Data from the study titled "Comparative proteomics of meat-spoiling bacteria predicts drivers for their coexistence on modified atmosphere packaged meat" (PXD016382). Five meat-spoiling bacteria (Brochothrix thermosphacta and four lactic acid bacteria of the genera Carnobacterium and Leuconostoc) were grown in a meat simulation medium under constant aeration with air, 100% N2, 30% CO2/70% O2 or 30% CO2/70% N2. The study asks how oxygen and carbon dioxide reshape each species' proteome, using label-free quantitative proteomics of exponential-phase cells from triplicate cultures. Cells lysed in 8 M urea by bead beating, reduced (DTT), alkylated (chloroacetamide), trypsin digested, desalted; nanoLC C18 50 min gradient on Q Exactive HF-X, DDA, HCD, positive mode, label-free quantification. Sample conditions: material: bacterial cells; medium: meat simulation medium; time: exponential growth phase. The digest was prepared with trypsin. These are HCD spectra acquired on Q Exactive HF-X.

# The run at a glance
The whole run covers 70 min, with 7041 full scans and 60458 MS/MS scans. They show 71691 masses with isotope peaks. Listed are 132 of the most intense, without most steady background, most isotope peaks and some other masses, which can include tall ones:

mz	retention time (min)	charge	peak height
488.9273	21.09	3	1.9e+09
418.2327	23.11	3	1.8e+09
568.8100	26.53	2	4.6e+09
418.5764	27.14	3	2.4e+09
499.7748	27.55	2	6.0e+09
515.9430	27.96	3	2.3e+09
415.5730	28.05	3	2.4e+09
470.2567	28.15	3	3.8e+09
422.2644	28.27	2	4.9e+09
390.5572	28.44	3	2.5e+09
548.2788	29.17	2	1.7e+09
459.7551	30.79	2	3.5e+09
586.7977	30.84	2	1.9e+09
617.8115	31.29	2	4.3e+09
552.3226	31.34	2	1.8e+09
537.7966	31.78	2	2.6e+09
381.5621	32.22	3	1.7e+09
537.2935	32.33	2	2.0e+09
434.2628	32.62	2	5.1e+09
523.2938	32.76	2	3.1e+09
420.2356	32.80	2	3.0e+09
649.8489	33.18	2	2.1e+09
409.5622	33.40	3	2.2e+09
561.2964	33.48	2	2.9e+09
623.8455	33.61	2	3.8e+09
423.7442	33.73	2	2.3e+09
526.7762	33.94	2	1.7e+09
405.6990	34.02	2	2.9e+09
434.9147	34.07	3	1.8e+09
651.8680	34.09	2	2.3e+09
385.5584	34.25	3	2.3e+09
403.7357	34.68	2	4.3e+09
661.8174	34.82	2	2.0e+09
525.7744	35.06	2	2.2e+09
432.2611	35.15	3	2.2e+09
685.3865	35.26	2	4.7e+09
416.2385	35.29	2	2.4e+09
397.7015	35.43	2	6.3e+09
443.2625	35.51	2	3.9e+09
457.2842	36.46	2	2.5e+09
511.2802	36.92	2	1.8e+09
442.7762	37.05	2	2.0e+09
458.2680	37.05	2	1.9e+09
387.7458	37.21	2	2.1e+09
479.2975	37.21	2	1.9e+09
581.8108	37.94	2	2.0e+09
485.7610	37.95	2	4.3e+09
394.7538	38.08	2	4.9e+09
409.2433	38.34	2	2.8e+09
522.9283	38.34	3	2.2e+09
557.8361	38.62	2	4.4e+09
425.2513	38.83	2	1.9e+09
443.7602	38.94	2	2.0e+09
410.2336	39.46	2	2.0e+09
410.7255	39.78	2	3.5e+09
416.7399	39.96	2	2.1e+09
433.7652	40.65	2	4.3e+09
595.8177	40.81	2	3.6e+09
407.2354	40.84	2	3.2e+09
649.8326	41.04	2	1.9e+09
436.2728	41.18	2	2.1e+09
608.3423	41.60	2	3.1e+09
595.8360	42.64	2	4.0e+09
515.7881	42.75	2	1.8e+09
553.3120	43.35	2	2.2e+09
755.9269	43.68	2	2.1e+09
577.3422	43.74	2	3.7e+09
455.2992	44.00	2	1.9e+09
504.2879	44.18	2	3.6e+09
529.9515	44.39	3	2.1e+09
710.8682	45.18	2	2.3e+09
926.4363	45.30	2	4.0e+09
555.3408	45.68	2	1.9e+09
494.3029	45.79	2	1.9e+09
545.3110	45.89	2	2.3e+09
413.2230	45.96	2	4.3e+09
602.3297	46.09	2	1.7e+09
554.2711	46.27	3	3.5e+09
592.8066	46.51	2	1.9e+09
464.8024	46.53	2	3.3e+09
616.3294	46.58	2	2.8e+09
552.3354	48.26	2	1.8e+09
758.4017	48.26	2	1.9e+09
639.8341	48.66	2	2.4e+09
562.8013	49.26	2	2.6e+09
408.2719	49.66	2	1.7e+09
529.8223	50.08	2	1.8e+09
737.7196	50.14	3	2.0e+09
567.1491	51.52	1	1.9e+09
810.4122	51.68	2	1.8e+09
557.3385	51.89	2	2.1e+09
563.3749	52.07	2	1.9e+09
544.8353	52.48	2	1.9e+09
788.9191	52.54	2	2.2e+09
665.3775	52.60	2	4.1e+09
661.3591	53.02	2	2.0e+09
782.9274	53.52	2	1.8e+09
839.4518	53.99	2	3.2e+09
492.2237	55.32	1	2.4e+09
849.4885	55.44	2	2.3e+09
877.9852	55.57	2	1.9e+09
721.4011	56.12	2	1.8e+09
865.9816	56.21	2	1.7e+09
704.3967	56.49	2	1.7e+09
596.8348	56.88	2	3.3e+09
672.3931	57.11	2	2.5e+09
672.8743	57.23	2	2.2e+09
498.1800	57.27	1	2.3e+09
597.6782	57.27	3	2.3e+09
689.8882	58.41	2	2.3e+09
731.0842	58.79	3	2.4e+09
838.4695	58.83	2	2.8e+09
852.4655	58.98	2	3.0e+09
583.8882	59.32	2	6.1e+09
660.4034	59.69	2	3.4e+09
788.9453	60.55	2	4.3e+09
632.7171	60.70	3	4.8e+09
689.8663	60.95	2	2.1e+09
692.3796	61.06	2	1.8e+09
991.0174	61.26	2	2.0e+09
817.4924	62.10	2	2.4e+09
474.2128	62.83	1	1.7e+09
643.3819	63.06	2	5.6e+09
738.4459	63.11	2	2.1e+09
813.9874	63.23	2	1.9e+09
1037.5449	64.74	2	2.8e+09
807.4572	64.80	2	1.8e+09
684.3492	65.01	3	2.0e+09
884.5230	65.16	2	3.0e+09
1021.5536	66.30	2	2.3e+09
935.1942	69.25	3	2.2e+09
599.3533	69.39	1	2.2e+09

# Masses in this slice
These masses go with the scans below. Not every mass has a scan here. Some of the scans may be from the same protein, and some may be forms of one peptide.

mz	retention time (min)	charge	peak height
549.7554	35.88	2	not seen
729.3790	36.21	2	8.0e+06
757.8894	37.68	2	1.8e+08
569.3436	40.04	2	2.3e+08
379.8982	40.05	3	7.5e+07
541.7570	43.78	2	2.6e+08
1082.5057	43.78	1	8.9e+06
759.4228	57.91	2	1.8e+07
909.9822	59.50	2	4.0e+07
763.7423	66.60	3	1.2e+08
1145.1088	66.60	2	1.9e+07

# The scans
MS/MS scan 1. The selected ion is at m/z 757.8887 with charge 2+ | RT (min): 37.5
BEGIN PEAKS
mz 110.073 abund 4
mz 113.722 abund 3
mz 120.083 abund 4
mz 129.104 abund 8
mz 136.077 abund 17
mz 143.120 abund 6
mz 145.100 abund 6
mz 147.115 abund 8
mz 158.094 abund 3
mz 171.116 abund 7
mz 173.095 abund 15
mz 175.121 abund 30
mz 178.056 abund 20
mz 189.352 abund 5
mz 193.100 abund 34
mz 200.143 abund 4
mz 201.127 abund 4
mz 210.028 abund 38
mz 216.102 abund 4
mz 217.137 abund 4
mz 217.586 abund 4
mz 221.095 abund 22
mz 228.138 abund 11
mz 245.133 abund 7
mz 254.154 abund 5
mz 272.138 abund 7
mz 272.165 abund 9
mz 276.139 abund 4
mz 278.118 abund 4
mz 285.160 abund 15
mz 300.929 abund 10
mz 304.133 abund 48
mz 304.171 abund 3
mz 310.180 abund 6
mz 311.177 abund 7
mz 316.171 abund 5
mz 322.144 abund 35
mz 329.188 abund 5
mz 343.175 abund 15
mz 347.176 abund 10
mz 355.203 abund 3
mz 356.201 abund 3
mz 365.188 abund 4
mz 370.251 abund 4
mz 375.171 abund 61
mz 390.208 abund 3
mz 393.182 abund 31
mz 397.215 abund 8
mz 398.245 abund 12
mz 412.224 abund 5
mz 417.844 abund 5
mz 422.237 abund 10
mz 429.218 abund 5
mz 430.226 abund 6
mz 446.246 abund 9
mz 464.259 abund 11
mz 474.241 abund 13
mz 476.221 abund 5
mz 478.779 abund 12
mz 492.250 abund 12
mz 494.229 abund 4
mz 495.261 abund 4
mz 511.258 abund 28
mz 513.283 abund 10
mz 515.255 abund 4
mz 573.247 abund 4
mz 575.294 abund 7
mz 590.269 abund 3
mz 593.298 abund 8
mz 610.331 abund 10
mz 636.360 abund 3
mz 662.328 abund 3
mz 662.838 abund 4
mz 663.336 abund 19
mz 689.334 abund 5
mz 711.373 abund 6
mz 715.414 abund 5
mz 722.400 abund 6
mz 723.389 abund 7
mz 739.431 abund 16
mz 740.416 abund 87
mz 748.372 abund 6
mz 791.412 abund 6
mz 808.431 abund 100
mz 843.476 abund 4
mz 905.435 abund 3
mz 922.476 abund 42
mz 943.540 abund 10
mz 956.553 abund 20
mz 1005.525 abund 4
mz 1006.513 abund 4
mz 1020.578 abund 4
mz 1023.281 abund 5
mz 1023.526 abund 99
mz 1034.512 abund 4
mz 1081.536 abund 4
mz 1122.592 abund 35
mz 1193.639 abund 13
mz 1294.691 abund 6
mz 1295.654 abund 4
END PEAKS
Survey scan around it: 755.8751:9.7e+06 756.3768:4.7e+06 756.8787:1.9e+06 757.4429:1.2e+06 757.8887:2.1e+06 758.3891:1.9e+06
Peak labels: 129.104 = y1-H2O; 136.077 = imm(Y); 143.120 = int. AV-CO; 145.100 = int. TA-CO; 147.115 = y1; 171.116 = int. AV; 173.095 = int. TA; 193.100 = a2; 201.127 = int. VT; 216.102 = int. TN; 221.095 = b2; 254.154 = int. TAV-H2O; 272.165 = int. TAV; 304.133 = b3-H2O; 310.180 = y2; 322.144 = b3; 365.188 = a4; 375.171 = b4-H2O; 393.182 = b4; 397.215 = y3; 412.224 = int. VTNP; 464.259 = a5; 474.241 = b5-H2O; 492.250 = b5; 494.229 = y4-NH3; 511.258 = y4; 575.294 = b6-H2O; 593.298 = b6; 610.331 = y5; 662.328 = int. PTVNSY; 689.334 = b7-H2O; 711.373 = y6; 791.412 = y7-NH3; 808.431 = y7; 922.476 = y8; 1005.525 = y9-H2O; 1023.526 = y9; 1122.592 = y10; 1193.639 = y11; 1294.691 = y12
Candidates, best first:
1. GYTAVTNPTVNSYK - 99%
From: Glutamine synthetase (glnA, A0A1D2LWE1)

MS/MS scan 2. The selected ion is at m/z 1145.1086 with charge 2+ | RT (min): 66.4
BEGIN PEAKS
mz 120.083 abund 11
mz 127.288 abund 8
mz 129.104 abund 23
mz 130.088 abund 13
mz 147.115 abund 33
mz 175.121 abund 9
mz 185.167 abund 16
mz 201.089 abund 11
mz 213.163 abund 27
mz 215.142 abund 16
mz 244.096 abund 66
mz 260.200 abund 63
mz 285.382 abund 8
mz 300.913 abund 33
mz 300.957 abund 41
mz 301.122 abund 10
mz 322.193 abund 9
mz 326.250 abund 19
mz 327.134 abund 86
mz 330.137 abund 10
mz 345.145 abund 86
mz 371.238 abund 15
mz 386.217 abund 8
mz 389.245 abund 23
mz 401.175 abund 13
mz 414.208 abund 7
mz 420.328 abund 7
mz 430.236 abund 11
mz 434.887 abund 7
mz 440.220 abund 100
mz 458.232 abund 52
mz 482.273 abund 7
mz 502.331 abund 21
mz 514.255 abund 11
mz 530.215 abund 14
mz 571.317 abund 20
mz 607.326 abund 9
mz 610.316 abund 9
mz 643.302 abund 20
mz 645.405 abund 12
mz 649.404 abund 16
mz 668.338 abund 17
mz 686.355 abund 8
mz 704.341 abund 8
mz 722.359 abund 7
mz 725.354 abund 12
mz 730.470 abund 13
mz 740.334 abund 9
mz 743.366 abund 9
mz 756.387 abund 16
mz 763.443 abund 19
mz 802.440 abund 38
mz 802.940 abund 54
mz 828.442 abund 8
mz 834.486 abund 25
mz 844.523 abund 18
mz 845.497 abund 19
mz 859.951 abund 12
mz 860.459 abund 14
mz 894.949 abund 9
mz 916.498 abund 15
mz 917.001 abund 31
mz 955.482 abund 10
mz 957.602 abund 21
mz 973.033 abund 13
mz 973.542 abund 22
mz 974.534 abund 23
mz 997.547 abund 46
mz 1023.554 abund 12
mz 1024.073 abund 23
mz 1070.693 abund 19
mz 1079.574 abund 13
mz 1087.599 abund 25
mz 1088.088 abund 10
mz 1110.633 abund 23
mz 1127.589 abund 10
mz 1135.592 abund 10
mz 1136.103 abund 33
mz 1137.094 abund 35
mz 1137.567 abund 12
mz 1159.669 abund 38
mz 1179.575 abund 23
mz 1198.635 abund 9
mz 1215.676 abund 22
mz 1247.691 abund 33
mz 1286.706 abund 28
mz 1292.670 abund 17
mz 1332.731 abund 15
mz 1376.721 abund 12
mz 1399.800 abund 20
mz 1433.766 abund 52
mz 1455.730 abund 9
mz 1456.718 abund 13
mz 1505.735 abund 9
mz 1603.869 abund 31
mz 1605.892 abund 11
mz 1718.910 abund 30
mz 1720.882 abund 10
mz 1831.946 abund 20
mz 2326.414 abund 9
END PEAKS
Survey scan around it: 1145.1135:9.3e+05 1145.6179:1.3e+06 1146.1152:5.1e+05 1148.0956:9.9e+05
Peak labels: 120.083 = imm(F); 129.104 = y1-H2O; 130.088 = y1-NH3; 147.115 = y1; 215.142 = int. TI; 244.096 = b2; 260.200 = y2; 327.134 = b3-H2O; 345.145 = b3; 371.238 = y3-H2O; 389.245 = y3; 430.236 = a4; 440.220 = b4-H2O; 458.232 = b4; 502.331 = y4; 571.317 = b5; 649.404 = y5; 668.338 = b6-H2O; 686.355 = b6; 725.354 = b7-H2O; 743.366 = b7; 763.443 = y6; 802.440 = y14²⁺; 802.940 = y14²⁺ iso1; 834.486 = y7; 859.951 = y15²⁺; 860.459 = y15²⁺ iso1; 916.498 = y16²⁺; 917.001 = y16²⁺ iso1; 973.033 = y17²⁺; 973.542 = y17²⁺ iso1; 997.547 = y8; 1023.554 = y18²⁺; 1087.599 = y19²⁺; 1110.633 = y9; 1136.103 = prec-H2O²⁺; 1179.575 = b11; 1247.691 = y10; 1292.670 = b12; 1376.721 = y11; 1433.766 = y12; 1455.730 = b13; 1603.869 = y14; 1718.910 = y15
Candidates, best first:
1. DQTIIDGLGEHIYANFLELK - 99%
From: Glutamine synthetase (glnA, A0A1D2LWE1)

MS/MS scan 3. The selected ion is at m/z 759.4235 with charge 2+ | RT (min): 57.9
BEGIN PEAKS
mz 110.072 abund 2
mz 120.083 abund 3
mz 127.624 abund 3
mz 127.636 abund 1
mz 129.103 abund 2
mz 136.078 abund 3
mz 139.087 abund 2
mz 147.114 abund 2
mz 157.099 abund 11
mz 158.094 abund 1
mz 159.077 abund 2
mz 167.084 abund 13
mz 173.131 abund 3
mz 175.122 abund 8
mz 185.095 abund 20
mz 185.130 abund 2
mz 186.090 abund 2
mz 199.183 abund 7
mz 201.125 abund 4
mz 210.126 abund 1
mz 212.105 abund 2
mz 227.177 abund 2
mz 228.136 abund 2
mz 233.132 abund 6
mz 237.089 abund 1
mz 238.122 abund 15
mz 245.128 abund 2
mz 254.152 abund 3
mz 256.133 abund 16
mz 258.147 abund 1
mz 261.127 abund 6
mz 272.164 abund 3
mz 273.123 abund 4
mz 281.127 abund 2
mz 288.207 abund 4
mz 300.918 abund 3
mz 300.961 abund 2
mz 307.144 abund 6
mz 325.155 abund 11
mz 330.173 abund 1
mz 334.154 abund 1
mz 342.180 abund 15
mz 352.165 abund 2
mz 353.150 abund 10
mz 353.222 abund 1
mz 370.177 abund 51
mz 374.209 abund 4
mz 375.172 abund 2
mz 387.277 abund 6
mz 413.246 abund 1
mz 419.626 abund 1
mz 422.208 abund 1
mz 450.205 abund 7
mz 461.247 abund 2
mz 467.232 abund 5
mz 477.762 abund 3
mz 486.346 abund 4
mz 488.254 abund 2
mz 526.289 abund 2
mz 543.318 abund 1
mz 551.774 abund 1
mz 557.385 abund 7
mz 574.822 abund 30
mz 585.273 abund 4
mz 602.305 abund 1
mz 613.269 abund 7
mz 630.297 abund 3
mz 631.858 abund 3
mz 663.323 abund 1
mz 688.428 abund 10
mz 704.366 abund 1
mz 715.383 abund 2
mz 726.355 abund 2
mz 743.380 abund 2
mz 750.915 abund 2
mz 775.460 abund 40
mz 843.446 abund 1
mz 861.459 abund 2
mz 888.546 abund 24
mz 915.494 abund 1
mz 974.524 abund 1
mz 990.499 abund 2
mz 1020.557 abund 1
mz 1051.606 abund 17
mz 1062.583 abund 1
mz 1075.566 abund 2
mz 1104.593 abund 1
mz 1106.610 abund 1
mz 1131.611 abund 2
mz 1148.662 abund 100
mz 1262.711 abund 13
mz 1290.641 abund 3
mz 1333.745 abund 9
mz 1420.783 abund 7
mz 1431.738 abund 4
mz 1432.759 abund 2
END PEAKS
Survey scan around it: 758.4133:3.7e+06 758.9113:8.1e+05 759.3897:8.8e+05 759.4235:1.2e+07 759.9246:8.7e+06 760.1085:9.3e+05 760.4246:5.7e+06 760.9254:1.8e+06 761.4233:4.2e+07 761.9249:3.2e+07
Peak labels: 136.078 = imm(Y); 157.099 = a2; 158.094 = y1-NH3; 159.077 = int. SA; 167.084 = b2-H2O; 173.131 = int. LS-CO; 175.122 = y1; 185.095 = b2; 186.090 = int. AN; 201.125 = int. LS; 212.105 = int. NP; 228.136 = a3; 233.132 = int. PY-CO; 238.122 = b3-H2O; 256.133 = b3; 261.127 = int. PY; 273.123 = int. SAN; 288.207 = y2; 342.180 = a4; 352.165 = b4-H2O; 353.150 = b4-NH3; 370.177 = b4; 375.172 = int. NPY; 387.277 = y3; 450.205 = b5-NH3; 461.247 = int. PYLS; 467.232 = b5; 486.346 = y4; 488.254 = int. NPYL; 557.385 = y5; 602.305 = a6; 613.269 = b6-NH3; 630.297 = b6; 631.858 = y11²⁺; 663.323 = int. PYLSMA; 688.428 = y6; 715.383 = a7; 726.355 = b7-NH3; 743.380 = b7; 750.915 = prec-NH3²⁺; 775.460 = y7; 888.546 = y8; 1051.606 = y9; 1148.662 = y10; 1262.711 = y11; 1333.745 = y12; 1420.783 = y13
Candidates, best first:
1. PSANPYLSMAVVLR - 99%
From: Glutamine synthetase (glnA, A0A1D2LWE1)

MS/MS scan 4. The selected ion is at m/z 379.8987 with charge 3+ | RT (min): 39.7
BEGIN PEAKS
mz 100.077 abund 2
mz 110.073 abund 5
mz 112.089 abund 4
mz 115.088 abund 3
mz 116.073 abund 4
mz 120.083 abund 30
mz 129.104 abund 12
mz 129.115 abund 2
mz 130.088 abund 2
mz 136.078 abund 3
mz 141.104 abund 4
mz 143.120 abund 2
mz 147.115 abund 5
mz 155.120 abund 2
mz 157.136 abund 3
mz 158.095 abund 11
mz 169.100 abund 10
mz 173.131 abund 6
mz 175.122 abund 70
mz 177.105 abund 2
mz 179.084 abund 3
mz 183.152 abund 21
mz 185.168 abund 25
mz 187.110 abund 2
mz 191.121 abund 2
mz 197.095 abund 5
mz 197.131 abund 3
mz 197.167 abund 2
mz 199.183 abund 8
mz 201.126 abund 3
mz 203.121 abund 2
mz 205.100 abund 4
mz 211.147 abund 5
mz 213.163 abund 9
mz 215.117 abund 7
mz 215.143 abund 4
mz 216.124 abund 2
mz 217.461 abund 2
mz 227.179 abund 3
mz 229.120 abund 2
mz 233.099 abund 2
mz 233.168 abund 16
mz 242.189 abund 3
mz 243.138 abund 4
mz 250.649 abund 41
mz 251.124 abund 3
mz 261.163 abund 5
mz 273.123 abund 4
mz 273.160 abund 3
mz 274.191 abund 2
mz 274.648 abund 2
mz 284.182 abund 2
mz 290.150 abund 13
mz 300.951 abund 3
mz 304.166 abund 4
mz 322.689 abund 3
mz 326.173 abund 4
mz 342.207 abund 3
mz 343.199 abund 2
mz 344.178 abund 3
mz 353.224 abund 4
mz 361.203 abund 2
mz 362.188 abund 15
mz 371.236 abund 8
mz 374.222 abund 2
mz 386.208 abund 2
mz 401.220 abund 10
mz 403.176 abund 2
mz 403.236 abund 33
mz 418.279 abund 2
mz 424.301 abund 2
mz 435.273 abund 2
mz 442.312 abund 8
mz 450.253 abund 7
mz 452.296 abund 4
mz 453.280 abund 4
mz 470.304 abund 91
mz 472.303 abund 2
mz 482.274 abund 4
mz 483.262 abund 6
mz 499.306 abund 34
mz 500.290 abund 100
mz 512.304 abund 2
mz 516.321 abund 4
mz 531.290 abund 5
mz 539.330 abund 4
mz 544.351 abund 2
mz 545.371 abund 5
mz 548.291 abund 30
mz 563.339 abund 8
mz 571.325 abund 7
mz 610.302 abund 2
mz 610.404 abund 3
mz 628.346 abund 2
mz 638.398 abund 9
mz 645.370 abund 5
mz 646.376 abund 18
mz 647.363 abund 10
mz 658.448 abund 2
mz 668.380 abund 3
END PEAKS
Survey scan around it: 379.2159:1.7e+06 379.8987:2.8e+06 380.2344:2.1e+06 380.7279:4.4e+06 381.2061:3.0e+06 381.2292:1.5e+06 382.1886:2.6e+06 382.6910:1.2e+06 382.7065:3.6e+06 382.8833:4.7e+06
Peak labels: 112.089 = imm(R-NH3); 129.115 = imm(R); 141.104 = int. PA-CO; 158.095 = y1-NH3; 169.100 = int. PA; 175.122 = y1; 183.152 = int. PI-CO; 197.131 = int. VP; 201.126 = int. EV-CO; 211.147 = int. PI; 215.143 = int. LE-CO; 229.120 = int. EV; 242.189 = b2; 243.138 = int. LE; 250.649 = y4²⁺; 273.123 = y2-NH3; 284.182 = b5²⁺; 290.150 = y2; 326.173 = int. EVP; 342.207 = int. LEV; 353.224 = b3-H2O; 371.236 = b3; 374.222 = prec-NH3³⁺; 386.208 = y3-NH3; 403.236 = y3; 442.312 = a4; 452.296 = b4-H2O; 453.280 = b4-NH3; 470.304 = b4; 482.274 = y4-H2O; 483.262 = y4-NH3; 500.290 = y4; 571.325 = y5; 610.404 = a6; 638.398 = b6; 668.380 = y6
Candidates, best first:
1. KLEVPAPIDR - 99%
From: Glutamine synthetase (glnA, A0A1D2LWE1)

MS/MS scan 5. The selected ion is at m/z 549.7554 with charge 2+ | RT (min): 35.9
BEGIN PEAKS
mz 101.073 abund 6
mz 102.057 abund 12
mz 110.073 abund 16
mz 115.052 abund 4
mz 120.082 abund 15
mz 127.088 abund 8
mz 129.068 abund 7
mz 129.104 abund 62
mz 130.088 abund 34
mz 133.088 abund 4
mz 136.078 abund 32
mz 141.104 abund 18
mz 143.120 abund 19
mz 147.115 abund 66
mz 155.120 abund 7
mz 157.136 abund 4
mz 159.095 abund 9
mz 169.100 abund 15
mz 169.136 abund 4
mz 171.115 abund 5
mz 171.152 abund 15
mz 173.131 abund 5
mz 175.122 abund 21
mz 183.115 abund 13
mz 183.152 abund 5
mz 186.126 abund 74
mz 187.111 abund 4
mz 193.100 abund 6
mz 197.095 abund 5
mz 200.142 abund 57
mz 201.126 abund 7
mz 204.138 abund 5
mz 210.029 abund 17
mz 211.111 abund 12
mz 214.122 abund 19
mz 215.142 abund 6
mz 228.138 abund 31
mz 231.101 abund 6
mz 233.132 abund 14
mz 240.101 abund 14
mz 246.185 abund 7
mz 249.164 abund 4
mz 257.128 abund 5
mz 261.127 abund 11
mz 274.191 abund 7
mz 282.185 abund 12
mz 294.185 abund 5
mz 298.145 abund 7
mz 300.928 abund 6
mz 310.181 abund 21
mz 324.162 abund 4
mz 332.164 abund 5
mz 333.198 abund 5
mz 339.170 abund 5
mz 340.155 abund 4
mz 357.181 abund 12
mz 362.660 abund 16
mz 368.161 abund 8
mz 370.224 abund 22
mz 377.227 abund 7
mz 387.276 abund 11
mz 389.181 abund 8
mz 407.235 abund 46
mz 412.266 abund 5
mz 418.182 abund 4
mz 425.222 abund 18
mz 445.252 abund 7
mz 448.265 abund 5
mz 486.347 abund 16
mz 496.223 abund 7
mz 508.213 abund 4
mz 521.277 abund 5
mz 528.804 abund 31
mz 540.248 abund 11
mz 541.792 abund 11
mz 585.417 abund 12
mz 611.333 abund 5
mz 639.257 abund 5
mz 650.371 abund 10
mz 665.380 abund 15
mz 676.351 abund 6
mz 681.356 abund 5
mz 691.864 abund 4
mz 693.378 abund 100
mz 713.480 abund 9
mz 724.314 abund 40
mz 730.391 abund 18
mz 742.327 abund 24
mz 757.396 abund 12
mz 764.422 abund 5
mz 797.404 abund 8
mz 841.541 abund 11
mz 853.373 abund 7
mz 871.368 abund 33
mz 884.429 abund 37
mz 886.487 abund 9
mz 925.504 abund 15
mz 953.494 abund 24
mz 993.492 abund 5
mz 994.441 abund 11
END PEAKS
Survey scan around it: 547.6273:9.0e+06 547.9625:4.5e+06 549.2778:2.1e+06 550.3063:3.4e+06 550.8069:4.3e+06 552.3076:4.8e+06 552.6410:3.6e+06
Peak labels: 102.057 = imm(E); 136.078 = imm(Y); 159.095 = imm(W); 175.122 = y1; 200.142 = a2; 211.111 = b2-NH3; 228.138 = b2; 339.170 = b3-H2O; 340.155 = b3-NH3; 357.181 = b3; 362.660 = y5-H2O²⁺; 425.222 = y3; 540.248 = y4; 724.314 = y5-H2O; 742.327 = y5; 853.373 = y6-H2O; 871.368 = y6
Candidates, best first:
1. NLEW(+15.99)DSYR - 90%
From: Glutamine synthetase (glnA, A0A1D2LWE1)

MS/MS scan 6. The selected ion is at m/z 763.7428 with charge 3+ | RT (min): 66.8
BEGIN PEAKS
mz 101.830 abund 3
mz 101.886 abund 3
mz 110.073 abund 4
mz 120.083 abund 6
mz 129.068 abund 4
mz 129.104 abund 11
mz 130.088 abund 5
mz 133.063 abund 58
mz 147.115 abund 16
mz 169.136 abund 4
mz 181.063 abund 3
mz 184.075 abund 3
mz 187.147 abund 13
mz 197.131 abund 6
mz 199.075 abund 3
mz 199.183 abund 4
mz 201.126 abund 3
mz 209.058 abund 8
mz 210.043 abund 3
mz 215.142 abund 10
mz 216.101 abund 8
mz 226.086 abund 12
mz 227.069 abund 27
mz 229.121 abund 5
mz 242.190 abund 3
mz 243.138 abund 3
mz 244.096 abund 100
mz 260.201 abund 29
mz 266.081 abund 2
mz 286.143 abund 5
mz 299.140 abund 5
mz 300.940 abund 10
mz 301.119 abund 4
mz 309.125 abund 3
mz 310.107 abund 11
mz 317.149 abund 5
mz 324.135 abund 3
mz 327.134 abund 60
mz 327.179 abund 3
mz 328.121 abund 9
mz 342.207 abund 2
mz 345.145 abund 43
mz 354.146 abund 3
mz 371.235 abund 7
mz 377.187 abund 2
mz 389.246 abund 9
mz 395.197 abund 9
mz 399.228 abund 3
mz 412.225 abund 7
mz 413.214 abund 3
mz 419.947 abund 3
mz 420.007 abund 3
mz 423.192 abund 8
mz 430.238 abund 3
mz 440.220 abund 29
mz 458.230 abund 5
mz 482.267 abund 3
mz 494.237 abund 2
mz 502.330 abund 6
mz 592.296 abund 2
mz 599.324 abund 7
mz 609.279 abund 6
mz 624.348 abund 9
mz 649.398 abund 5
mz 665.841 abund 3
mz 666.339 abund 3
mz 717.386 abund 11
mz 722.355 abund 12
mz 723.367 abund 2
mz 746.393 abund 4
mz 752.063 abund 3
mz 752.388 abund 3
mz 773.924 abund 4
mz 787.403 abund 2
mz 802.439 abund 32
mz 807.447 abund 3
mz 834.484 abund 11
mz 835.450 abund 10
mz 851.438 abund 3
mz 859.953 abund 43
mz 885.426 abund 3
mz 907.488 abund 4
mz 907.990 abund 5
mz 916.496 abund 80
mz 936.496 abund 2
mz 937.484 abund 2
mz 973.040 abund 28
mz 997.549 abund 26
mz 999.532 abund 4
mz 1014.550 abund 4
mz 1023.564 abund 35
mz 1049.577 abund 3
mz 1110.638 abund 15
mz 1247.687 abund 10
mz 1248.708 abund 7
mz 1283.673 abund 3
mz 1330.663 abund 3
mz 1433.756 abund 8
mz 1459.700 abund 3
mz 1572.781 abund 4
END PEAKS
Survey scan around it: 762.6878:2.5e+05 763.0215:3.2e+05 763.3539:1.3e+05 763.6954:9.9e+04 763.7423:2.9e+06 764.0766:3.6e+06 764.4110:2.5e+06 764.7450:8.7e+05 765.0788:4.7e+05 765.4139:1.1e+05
The same neutral mass as scan 2, at another charge and at about the same time. The peaks in common include that scan's y9, y10, y12, y14²⁺, y15²⁺, y16²⁺, y17²⁺ and y18²⁺.
Peak labels: 110.073 = imm(H); 120.083 = imm(F); 129.104 = y1-H2O; 130.088 = y1-NH3; 147.115 = y1; 187.147 = int. TI-CO; 197.131 = int. TI-H2O; 201.126 = int. ID-CO; 215.142 = int. TI; 216.101 = a2; 226.086 = b2-H2O; 227.069 = b2-NH3; 229.121 = int. ID; 242.190 = y2-H2O; 243.138 = int. LE; 244.096 = b2; 260.201 = y2; 286.143 = int. IDG; 317.149 = a3; 324.135 = int. GEH; 327.134 = b3-H2O; 328.121 = b3-NH3; 342.207 = int. IID; 345.145 = b3; 371.235 = y3-H2O; 389.246 = y3; 399.228 = int. IIDG; 430.238 = a4; 440.220 = b4-H2O; 458.230 = b4; 502.330 = y4; 624.348 = y10²⁺; 649.398 = y5; 717.386 = y12²⁺; 773.924 = y13²⁺; 802.439 = y14²⁺; 834.484 = y7; 851.438 = y15-NH3²⁺; 859.953 = y15²⁺; 907.488 = y16-H2O²⁺; 907.990 = y16-NH3²⁺; 916.496 = y16²⁺; 973.040 = y17²⁺; 997.549 = y8; 1014.550 = y18-H2O²⁺; 1023.564 = y18²⁺; 1110.638 = y9; 1247.687 = y10; 1433.756 = y12
Candidates, best first:
1. DQTIIDGLGEHIYANFLELK - 99%
From: Glutamine synthetase (glnA, A0A1D2LWE1)

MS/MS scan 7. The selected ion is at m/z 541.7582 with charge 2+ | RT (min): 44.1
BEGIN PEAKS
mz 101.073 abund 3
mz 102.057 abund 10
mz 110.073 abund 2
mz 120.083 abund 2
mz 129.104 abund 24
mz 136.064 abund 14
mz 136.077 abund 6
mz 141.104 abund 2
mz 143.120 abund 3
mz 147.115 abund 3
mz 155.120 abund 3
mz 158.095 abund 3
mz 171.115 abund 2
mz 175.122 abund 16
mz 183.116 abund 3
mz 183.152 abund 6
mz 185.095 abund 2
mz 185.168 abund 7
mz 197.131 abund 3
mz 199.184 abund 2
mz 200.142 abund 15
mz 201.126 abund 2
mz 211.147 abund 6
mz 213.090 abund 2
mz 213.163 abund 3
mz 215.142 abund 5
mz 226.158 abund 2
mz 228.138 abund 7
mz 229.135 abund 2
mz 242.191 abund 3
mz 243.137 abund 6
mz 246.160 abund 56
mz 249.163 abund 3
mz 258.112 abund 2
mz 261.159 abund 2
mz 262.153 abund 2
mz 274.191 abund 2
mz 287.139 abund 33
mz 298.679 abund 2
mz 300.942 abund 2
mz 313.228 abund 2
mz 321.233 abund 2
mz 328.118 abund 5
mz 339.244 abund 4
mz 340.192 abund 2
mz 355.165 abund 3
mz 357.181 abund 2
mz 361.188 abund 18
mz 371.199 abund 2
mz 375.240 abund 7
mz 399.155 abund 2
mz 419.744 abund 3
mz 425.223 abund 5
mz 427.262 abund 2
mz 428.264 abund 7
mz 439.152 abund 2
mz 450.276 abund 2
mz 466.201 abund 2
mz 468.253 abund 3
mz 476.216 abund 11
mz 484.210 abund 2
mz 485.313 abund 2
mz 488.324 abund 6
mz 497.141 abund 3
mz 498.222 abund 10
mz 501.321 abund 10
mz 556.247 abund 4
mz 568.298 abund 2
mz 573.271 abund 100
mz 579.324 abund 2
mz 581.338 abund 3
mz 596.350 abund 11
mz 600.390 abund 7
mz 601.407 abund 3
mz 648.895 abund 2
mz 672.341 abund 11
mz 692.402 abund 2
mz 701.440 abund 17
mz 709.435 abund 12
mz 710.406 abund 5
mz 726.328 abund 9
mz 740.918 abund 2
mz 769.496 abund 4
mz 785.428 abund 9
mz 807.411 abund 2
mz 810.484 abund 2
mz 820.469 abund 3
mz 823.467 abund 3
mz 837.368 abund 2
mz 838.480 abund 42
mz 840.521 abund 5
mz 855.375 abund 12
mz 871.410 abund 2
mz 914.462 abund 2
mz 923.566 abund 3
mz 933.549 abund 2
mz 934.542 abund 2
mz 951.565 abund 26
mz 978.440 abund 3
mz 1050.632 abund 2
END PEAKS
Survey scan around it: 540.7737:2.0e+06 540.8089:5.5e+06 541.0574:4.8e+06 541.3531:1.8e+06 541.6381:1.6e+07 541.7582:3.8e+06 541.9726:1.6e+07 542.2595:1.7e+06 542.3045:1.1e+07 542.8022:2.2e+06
Against scan 5, the neutral mass is about 15.99 Da lighter. Recurring here: scan 5's b2, b3, y1 and y3. Shifted by that mass: scan 5's y5 to 726.328, y6 to 855.375.
Peak labels: 102.057 = imm(E); 136.077 = imm(Y); 158.095 = y1-NH3; 175.122 = y1; 200.142 = a2; 228.138 = b2; 357.181 = b3; 425.223 = y3; 476.216 = y7-NH3²⁺; 726.328 = y5; 837.368 = y6-H2O; 855.375 = y6
Candidates, best first:
1. NLEWDSYR - 90%
From: Glutamine synthetase (glnA, A0A1D2LWE1)
Probable second peptide in the scan: KPIEQLEIVPDDAR (3+, m/z 541.64): 226.158 = b2; 246.160 = y2; 339.244 = b3; 361.188 = y3; 573.271 = y5; 596.350 = b5; 672.341 = y6; 709.435 = b6; 785.428 = y7; 838.480 = b7; 951.565 = b8; 1050.632 = b9

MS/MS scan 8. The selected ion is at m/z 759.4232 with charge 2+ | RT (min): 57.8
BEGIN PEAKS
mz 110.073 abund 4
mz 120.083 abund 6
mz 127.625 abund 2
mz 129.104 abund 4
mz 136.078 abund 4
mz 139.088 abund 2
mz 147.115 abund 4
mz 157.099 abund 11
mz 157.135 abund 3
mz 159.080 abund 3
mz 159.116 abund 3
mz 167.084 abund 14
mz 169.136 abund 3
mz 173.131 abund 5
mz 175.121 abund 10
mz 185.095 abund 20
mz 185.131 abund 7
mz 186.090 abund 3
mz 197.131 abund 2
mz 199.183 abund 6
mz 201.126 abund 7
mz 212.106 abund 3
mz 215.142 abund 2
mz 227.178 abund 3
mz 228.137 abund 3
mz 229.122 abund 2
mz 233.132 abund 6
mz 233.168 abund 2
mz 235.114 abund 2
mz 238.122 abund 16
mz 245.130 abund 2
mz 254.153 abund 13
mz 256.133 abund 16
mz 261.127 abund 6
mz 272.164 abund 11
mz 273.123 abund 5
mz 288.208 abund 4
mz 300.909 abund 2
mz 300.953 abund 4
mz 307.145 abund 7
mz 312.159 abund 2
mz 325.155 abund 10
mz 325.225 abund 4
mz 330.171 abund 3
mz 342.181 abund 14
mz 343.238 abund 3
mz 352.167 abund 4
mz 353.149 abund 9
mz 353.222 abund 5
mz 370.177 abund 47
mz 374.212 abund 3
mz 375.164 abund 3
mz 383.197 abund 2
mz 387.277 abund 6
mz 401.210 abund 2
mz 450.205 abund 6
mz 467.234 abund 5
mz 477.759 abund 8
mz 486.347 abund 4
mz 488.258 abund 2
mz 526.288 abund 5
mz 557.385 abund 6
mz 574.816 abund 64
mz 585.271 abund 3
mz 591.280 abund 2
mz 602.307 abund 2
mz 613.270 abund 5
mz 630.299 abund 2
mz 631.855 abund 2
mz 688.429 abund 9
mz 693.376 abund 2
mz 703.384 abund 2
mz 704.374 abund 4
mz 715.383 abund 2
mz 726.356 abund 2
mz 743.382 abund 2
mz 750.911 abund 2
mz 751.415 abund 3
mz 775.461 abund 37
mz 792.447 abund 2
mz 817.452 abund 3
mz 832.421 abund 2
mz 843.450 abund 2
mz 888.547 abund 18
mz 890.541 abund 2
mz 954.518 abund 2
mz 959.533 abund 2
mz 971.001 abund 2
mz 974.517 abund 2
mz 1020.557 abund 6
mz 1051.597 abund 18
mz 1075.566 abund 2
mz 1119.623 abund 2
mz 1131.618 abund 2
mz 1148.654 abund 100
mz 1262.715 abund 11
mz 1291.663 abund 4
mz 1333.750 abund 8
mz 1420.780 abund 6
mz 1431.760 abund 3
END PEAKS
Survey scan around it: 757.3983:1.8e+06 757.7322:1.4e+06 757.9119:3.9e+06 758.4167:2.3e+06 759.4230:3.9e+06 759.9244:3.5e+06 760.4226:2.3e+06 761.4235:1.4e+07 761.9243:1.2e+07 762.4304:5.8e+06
Same precursor as scan 3 and at about the same time. The peaks in common include that scan's y5, y6, y7, y8, y11, y11²⁺, y12 and y13.
Peak labels: 136.078 = imm(Y); 157.099 = a2; 159.080 = int. SA; 167.084 = b2-H2O; 173.131 = int. LS-CO; 175.121 = y1; 185.095 = b2; 186.090 = int. AN; 201.126 = int. LS; 212.106 = int. NP; 228.137 = a3; 233.132 = int. PY-CO; 238.122 = b3-H2O; 256.133 = b3; 261.127 = int. PY; 273.123 = int. SAN; 288.208 = y2; 342.181 = a4; 352.167 = b4-H2O; 353.149 = b4-NH3; 370.177 = b4; 374.212 = int. PYL; 387.277 = y3; 450.205 = b5-NH3; 467.234 = b5; 486.347 = y4; 488.258 = int. NPYL; 557.385 = y5; 613.270 = b6-NH3; 630.299 = b6; 631.855 = y11²⁺; 688.429 = y6; 715.383 = a7; 726.356 = b7-NH3; 743.382 = b7; 750.911 = prec-NH3²⁺; 751.415 = prec-NH3²⁺ iso1; 775.461 = y7; 888.547 = y8; 1262.715 = y11; 1333.750 = y12; 1420.780 = y13
Candidates, best first:
1. PSANPYLSMAVVLR - 99%
From: Glutamine synthetase (glnA, A0A1D2LWE1)

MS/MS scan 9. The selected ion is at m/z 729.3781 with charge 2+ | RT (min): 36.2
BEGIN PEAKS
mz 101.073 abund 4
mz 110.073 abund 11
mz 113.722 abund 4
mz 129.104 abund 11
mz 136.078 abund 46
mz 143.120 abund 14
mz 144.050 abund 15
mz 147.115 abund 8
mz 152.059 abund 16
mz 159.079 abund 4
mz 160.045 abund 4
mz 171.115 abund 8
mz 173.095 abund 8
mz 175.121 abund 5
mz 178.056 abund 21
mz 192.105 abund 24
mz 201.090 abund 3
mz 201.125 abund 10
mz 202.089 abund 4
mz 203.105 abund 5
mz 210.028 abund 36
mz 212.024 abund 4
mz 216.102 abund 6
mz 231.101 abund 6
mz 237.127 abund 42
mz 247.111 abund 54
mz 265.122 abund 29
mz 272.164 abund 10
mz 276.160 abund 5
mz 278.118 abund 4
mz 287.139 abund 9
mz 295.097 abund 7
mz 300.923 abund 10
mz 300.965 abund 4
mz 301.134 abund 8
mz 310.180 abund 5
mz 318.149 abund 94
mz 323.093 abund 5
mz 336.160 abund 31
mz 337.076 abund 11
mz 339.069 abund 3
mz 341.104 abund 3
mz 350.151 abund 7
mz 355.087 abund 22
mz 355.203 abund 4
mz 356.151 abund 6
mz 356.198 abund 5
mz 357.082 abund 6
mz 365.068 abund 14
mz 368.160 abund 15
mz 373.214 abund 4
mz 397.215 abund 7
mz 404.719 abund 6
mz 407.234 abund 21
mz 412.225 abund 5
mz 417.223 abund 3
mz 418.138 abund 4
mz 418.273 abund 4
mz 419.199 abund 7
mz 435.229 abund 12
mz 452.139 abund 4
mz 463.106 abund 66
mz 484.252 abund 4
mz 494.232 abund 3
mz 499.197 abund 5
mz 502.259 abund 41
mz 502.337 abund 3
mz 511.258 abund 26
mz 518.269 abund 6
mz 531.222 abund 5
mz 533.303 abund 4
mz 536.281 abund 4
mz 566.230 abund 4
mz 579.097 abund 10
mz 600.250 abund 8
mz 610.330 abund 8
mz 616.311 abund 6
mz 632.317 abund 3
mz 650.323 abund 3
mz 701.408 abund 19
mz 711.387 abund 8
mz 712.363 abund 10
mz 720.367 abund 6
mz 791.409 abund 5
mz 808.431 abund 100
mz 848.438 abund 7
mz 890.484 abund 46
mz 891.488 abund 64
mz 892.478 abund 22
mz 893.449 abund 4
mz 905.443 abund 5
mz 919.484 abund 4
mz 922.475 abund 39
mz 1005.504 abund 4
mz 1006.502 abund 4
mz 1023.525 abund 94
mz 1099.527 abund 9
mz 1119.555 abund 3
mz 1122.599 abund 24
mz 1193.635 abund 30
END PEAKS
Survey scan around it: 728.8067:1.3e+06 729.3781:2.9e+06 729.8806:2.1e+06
Relative to scan 1, this peptide measures about 57.02 Da lighter. The peaks in common include scan 1's y3, y4, y5, y7, y8, y9, y10 and y11. Moved by the same mass: scan 1's b3 to 265.122 (b2 here), b4 to 336.160 (b3 here), b5 to 435.229 (b4 here), b6 to 536.281 (b5 here).
Peak labels: 129.104 = y1-H2O; 136.078 = imm(Y); 143.120 = int. AV-CO; 147.115 = y1; 171.115 = int. AV; 173.095 = int. TA; 201.125 = int. VT; 216.102 = int. TN; 237.127 = a2; 247.111 = b2-H2O; 265.122 = b2; 272.164 = int. TAV; 310.180 = y2; 318.149 = b3-H2O; 336.160 = b3; 373.214 = int. TAVT; 397.215 = y3; 404.719 = y7²⁺; 407.234 = a4; 412.225 = int. VTNP; 417.223 = b4-H2O; 435.229 = b4; 494.232 = y4-NH3; 511.258 = y4; 518.269 = b5-H2O; 536.281 = b5; 610.330 = y5; 632.317 = b6-H2O; 650.323 = b6; 720.367 = prec-H2O²⁺; 791.409 = y7-NH3; 808.431 = y7; 905.443 = y8-NH3; 922.475 = y8; 1006.502 = y9-NH3; 1023.525 = y9; 1122.599 = y10; 1193.635 = y11
Candidates, best first:
1. YTAVTNPTVNSYK - 99%
From: Glutamine synthetase (glnA, A0A1D2LWE1)

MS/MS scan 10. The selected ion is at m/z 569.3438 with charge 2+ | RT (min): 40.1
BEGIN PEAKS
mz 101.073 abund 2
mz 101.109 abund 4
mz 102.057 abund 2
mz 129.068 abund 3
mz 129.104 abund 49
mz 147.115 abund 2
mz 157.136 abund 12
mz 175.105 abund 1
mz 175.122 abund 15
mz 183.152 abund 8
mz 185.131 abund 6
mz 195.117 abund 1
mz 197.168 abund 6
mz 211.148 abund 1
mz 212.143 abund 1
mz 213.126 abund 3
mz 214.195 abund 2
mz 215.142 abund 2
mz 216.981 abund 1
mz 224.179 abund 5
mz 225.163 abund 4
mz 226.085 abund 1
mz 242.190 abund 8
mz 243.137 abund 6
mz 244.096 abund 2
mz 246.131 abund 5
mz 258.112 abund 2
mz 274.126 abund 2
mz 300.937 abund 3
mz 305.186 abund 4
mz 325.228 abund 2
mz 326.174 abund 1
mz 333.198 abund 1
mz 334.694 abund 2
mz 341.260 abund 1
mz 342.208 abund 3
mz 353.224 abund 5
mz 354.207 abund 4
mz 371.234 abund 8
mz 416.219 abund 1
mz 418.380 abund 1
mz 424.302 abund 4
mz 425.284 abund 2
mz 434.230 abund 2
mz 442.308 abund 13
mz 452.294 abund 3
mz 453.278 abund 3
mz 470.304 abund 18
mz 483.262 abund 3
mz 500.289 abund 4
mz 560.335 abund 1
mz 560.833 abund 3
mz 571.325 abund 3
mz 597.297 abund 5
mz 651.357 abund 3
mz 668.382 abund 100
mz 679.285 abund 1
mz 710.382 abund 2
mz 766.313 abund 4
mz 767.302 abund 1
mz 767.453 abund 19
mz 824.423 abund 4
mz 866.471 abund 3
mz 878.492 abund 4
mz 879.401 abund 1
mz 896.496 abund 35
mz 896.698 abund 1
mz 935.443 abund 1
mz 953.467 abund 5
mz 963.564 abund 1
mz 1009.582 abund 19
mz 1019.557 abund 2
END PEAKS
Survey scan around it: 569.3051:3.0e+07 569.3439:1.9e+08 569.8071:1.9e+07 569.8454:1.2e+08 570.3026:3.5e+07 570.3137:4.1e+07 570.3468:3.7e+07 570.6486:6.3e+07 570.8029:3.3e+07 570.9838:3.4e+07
Same neutral mass as scan 4, in a different charge state and at about the same time. The peaks in common include that scan's b2, b3, b4, y1, y4, y5 and y6.
Peak labels: 101.109 = a1; 102.057 = imm(E); 175.122 = y1; 183.152 = int. PI-CO; 211.148 = int. PI; 214.195 = a2; 215.142 = int. LE-CO; 224.179 = b2-H2O; 225.163 = b2-NH3; 242.190 = b2; 243.137 = int. LE; 326.174 = int. EVP; 334.694 = y6²⁺; 342.208 = int. LEV; 353.224 = b3-H2O; 354.207 = b3-NH3; 371.234 = b3; 442.308 = a4; 452.294 = b4-H2O; 453.278 = b4-NH3; 470.304 = b4; 483.262 = y4-NH3; 500.289 = y4; 560.335 = prec-H2O²⁺; 560.833 = prec-NH3²⁺; 571.325 = y5; 651.357 = y6-NH3; 668.382 = y6; 767.453 = y7; 878.492 = y8-H2O; 896.496 = y8; 963.564 = b9; 1009.582 = y9
Candidates, best first:
1. KLEVPAPIDR - 99%
From: Glutamine synthetase (glnA, A0A1D2LWE1)
Probable second peptide in the scan: ALENLYETGK (2+, m/z 569.30): 147.115 = y1; 185.131 = b2; 305.186 = y3; 434.230 = y4; 597.297 = y5; 710.382 = y6; 824.423 = y7; 953.467 = y8

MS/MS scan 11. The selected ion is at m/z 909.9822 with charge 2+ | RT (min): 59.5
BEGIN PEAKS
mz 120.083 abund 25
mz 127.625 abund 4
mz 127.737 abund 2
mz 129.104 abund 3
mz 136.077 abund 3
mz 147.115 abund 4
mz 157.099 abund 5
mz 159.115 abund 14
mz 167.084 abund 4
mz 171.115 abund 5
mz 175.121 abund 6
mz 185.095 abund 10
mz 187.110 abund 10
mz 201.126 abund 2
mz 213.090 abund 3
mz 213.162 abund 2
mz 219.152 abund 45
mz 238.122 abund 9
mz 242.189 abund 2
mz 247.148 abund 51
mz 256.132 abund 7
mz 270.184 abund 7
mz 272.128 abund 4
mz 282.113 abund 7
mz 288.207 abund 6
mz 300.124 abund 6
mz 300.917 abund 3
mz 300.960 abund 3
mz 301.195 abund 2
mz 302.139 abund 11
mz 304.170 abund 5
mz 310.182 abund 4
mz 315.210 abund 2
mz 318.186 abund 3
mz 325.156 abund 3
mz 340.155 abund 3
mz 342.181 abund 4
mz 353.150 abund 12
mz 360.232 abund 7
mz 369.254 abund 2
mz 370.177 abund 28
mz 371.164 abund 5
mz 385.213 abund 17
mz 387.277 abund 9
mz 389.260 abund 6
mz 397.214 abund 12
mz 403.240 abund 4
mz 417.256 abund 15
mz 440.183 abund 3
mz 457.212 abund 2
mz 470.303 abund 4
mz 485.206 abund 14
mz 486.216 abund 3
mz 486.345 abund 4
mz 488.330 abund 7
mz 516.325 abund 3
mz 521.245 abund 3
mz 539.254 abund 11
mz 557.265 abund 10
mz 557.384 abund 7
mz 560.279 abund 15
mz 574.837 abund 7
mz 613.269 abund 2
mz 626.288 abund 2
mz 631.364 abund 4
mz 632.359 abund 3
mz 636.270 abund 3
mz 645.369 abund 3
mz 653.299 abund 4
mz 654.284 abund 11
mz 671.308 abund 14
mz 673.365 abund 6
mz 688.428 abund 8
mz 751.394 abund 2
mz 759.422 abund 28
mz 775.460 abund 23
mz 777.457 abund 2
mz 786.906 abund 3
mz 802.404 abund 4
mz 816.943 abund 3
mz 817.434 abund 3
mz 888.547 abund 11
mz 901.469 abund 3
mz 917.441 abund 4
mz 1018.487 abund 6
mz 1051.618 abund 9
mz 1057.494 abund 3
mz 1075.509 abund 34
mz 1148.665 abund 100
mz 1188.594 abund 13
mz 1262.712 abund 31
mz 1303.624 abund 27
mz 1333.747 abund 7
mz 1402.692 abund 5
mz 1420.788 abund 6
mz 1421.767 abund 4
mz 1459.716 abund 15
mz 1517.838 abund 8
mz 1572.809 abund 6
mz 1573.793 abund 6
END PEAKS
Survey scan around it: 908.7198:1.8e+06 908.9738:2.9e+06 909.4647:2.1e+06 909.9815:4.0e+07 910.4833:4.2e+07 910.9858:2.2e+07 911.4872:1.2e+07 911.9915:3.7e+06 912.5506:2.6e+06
Compared with scan 3, this peptide measures about 301.12 Da heavier. The peaks in common include that scan's y6, y7, y8, y9, y10, y11, y12 and y13. Moved by the same mass: scan 3's b4 to 671.308 (b7 here).
Peak labels: 136.077 = imm(Y); 159.115 = a2; 175.121 = y1; 187.110 = b2; 238.122 = int. PSA-H2O; 256.132 = int. PSA; 270.184 = int. AVV; 282.113 = int. DPS-H2O; 288.207 = y2; 300.124 = int. DPS; 302.139 = b3; 370.177 = int. PSAN; 371.164 = int. DPSA; 387.277 = y3; 486.345 = y4; 539.254 = b6-H2O; 557.265 = b6; 557.384 = y5; 574.837 = y10²⁺; 653.299 = b7-H2O; 654.284 = b7-NH3; 671.308 = b7; 688.428 = y6; 759.422 = y14²⁺; 775.460 = y7; 816.943 = y15²⁺; 888.547 = y8; 901.469 = prec-NH3²⁺; 1051.618 = y9; 1148.665 = y10; 1262.712 = y11; 1333.747 = y12; 1420.788 = y13; 1517.838 = y14
Candidates, best first:
1. SVDPSANPYLSMAVVLR - 90%
From: Glutamine synthetase (glnA, A0A1D2LWE1)
Probable second peptide in the scan: FVLGVDLGTDEIYSYK (2+, m/z 909.97): 147.115 = y1; 247.148 = b2; 310.182 = y2; 360.232 = b3; 397.214 = y3; 417.256 = b4; 516.325 = b5; 560.279 = y4; 673.365 = y5; 802.404 = y6; 917.441 = y7; 1018.487 = y8; 1075.509 = y9; 1188.594 = y10; 1303.624 = y11; 1402.692 = y12; 1459.716 = y13; 1572.809 = y14

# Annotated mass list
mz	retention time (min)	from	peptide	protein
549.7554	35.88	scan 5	NLEW(+15.99)DSYR	glnA
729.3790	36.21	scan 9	YTAVTNPTVNSYK	glnA
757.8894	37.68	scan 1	GYTAVTNPTVNSYK	glnA
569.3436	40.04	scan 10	KLEVPAPIDR	glnA
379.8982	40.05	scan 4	KLEVPAPIDR	glnA
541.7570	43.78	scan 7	NLEWDSYR	glnA
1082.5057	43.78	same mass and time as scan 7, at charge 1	NLEWDSYR	glnA
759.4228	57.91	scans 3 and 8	PSANPYLSMAVVLR	glnA
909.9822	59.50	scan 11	SVDPSANPYLSMAVVLR	glnA
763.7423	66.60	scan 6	DQTIIDGLGEHIYANFLELK	glnA
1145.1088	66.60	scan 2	DQTIIDGLGEHIYANFLELK	glnA

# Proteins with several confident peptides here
- Scans 1, 2, 3, 4, 5, 6, 7, 8, 9, 10 and 11: 7 peptides of Glutamine synthetase (glnA, A0A1D2LWE1). These scans cover residues 283-296, 335-351, 360-369 and 401-428 of its 443 residues.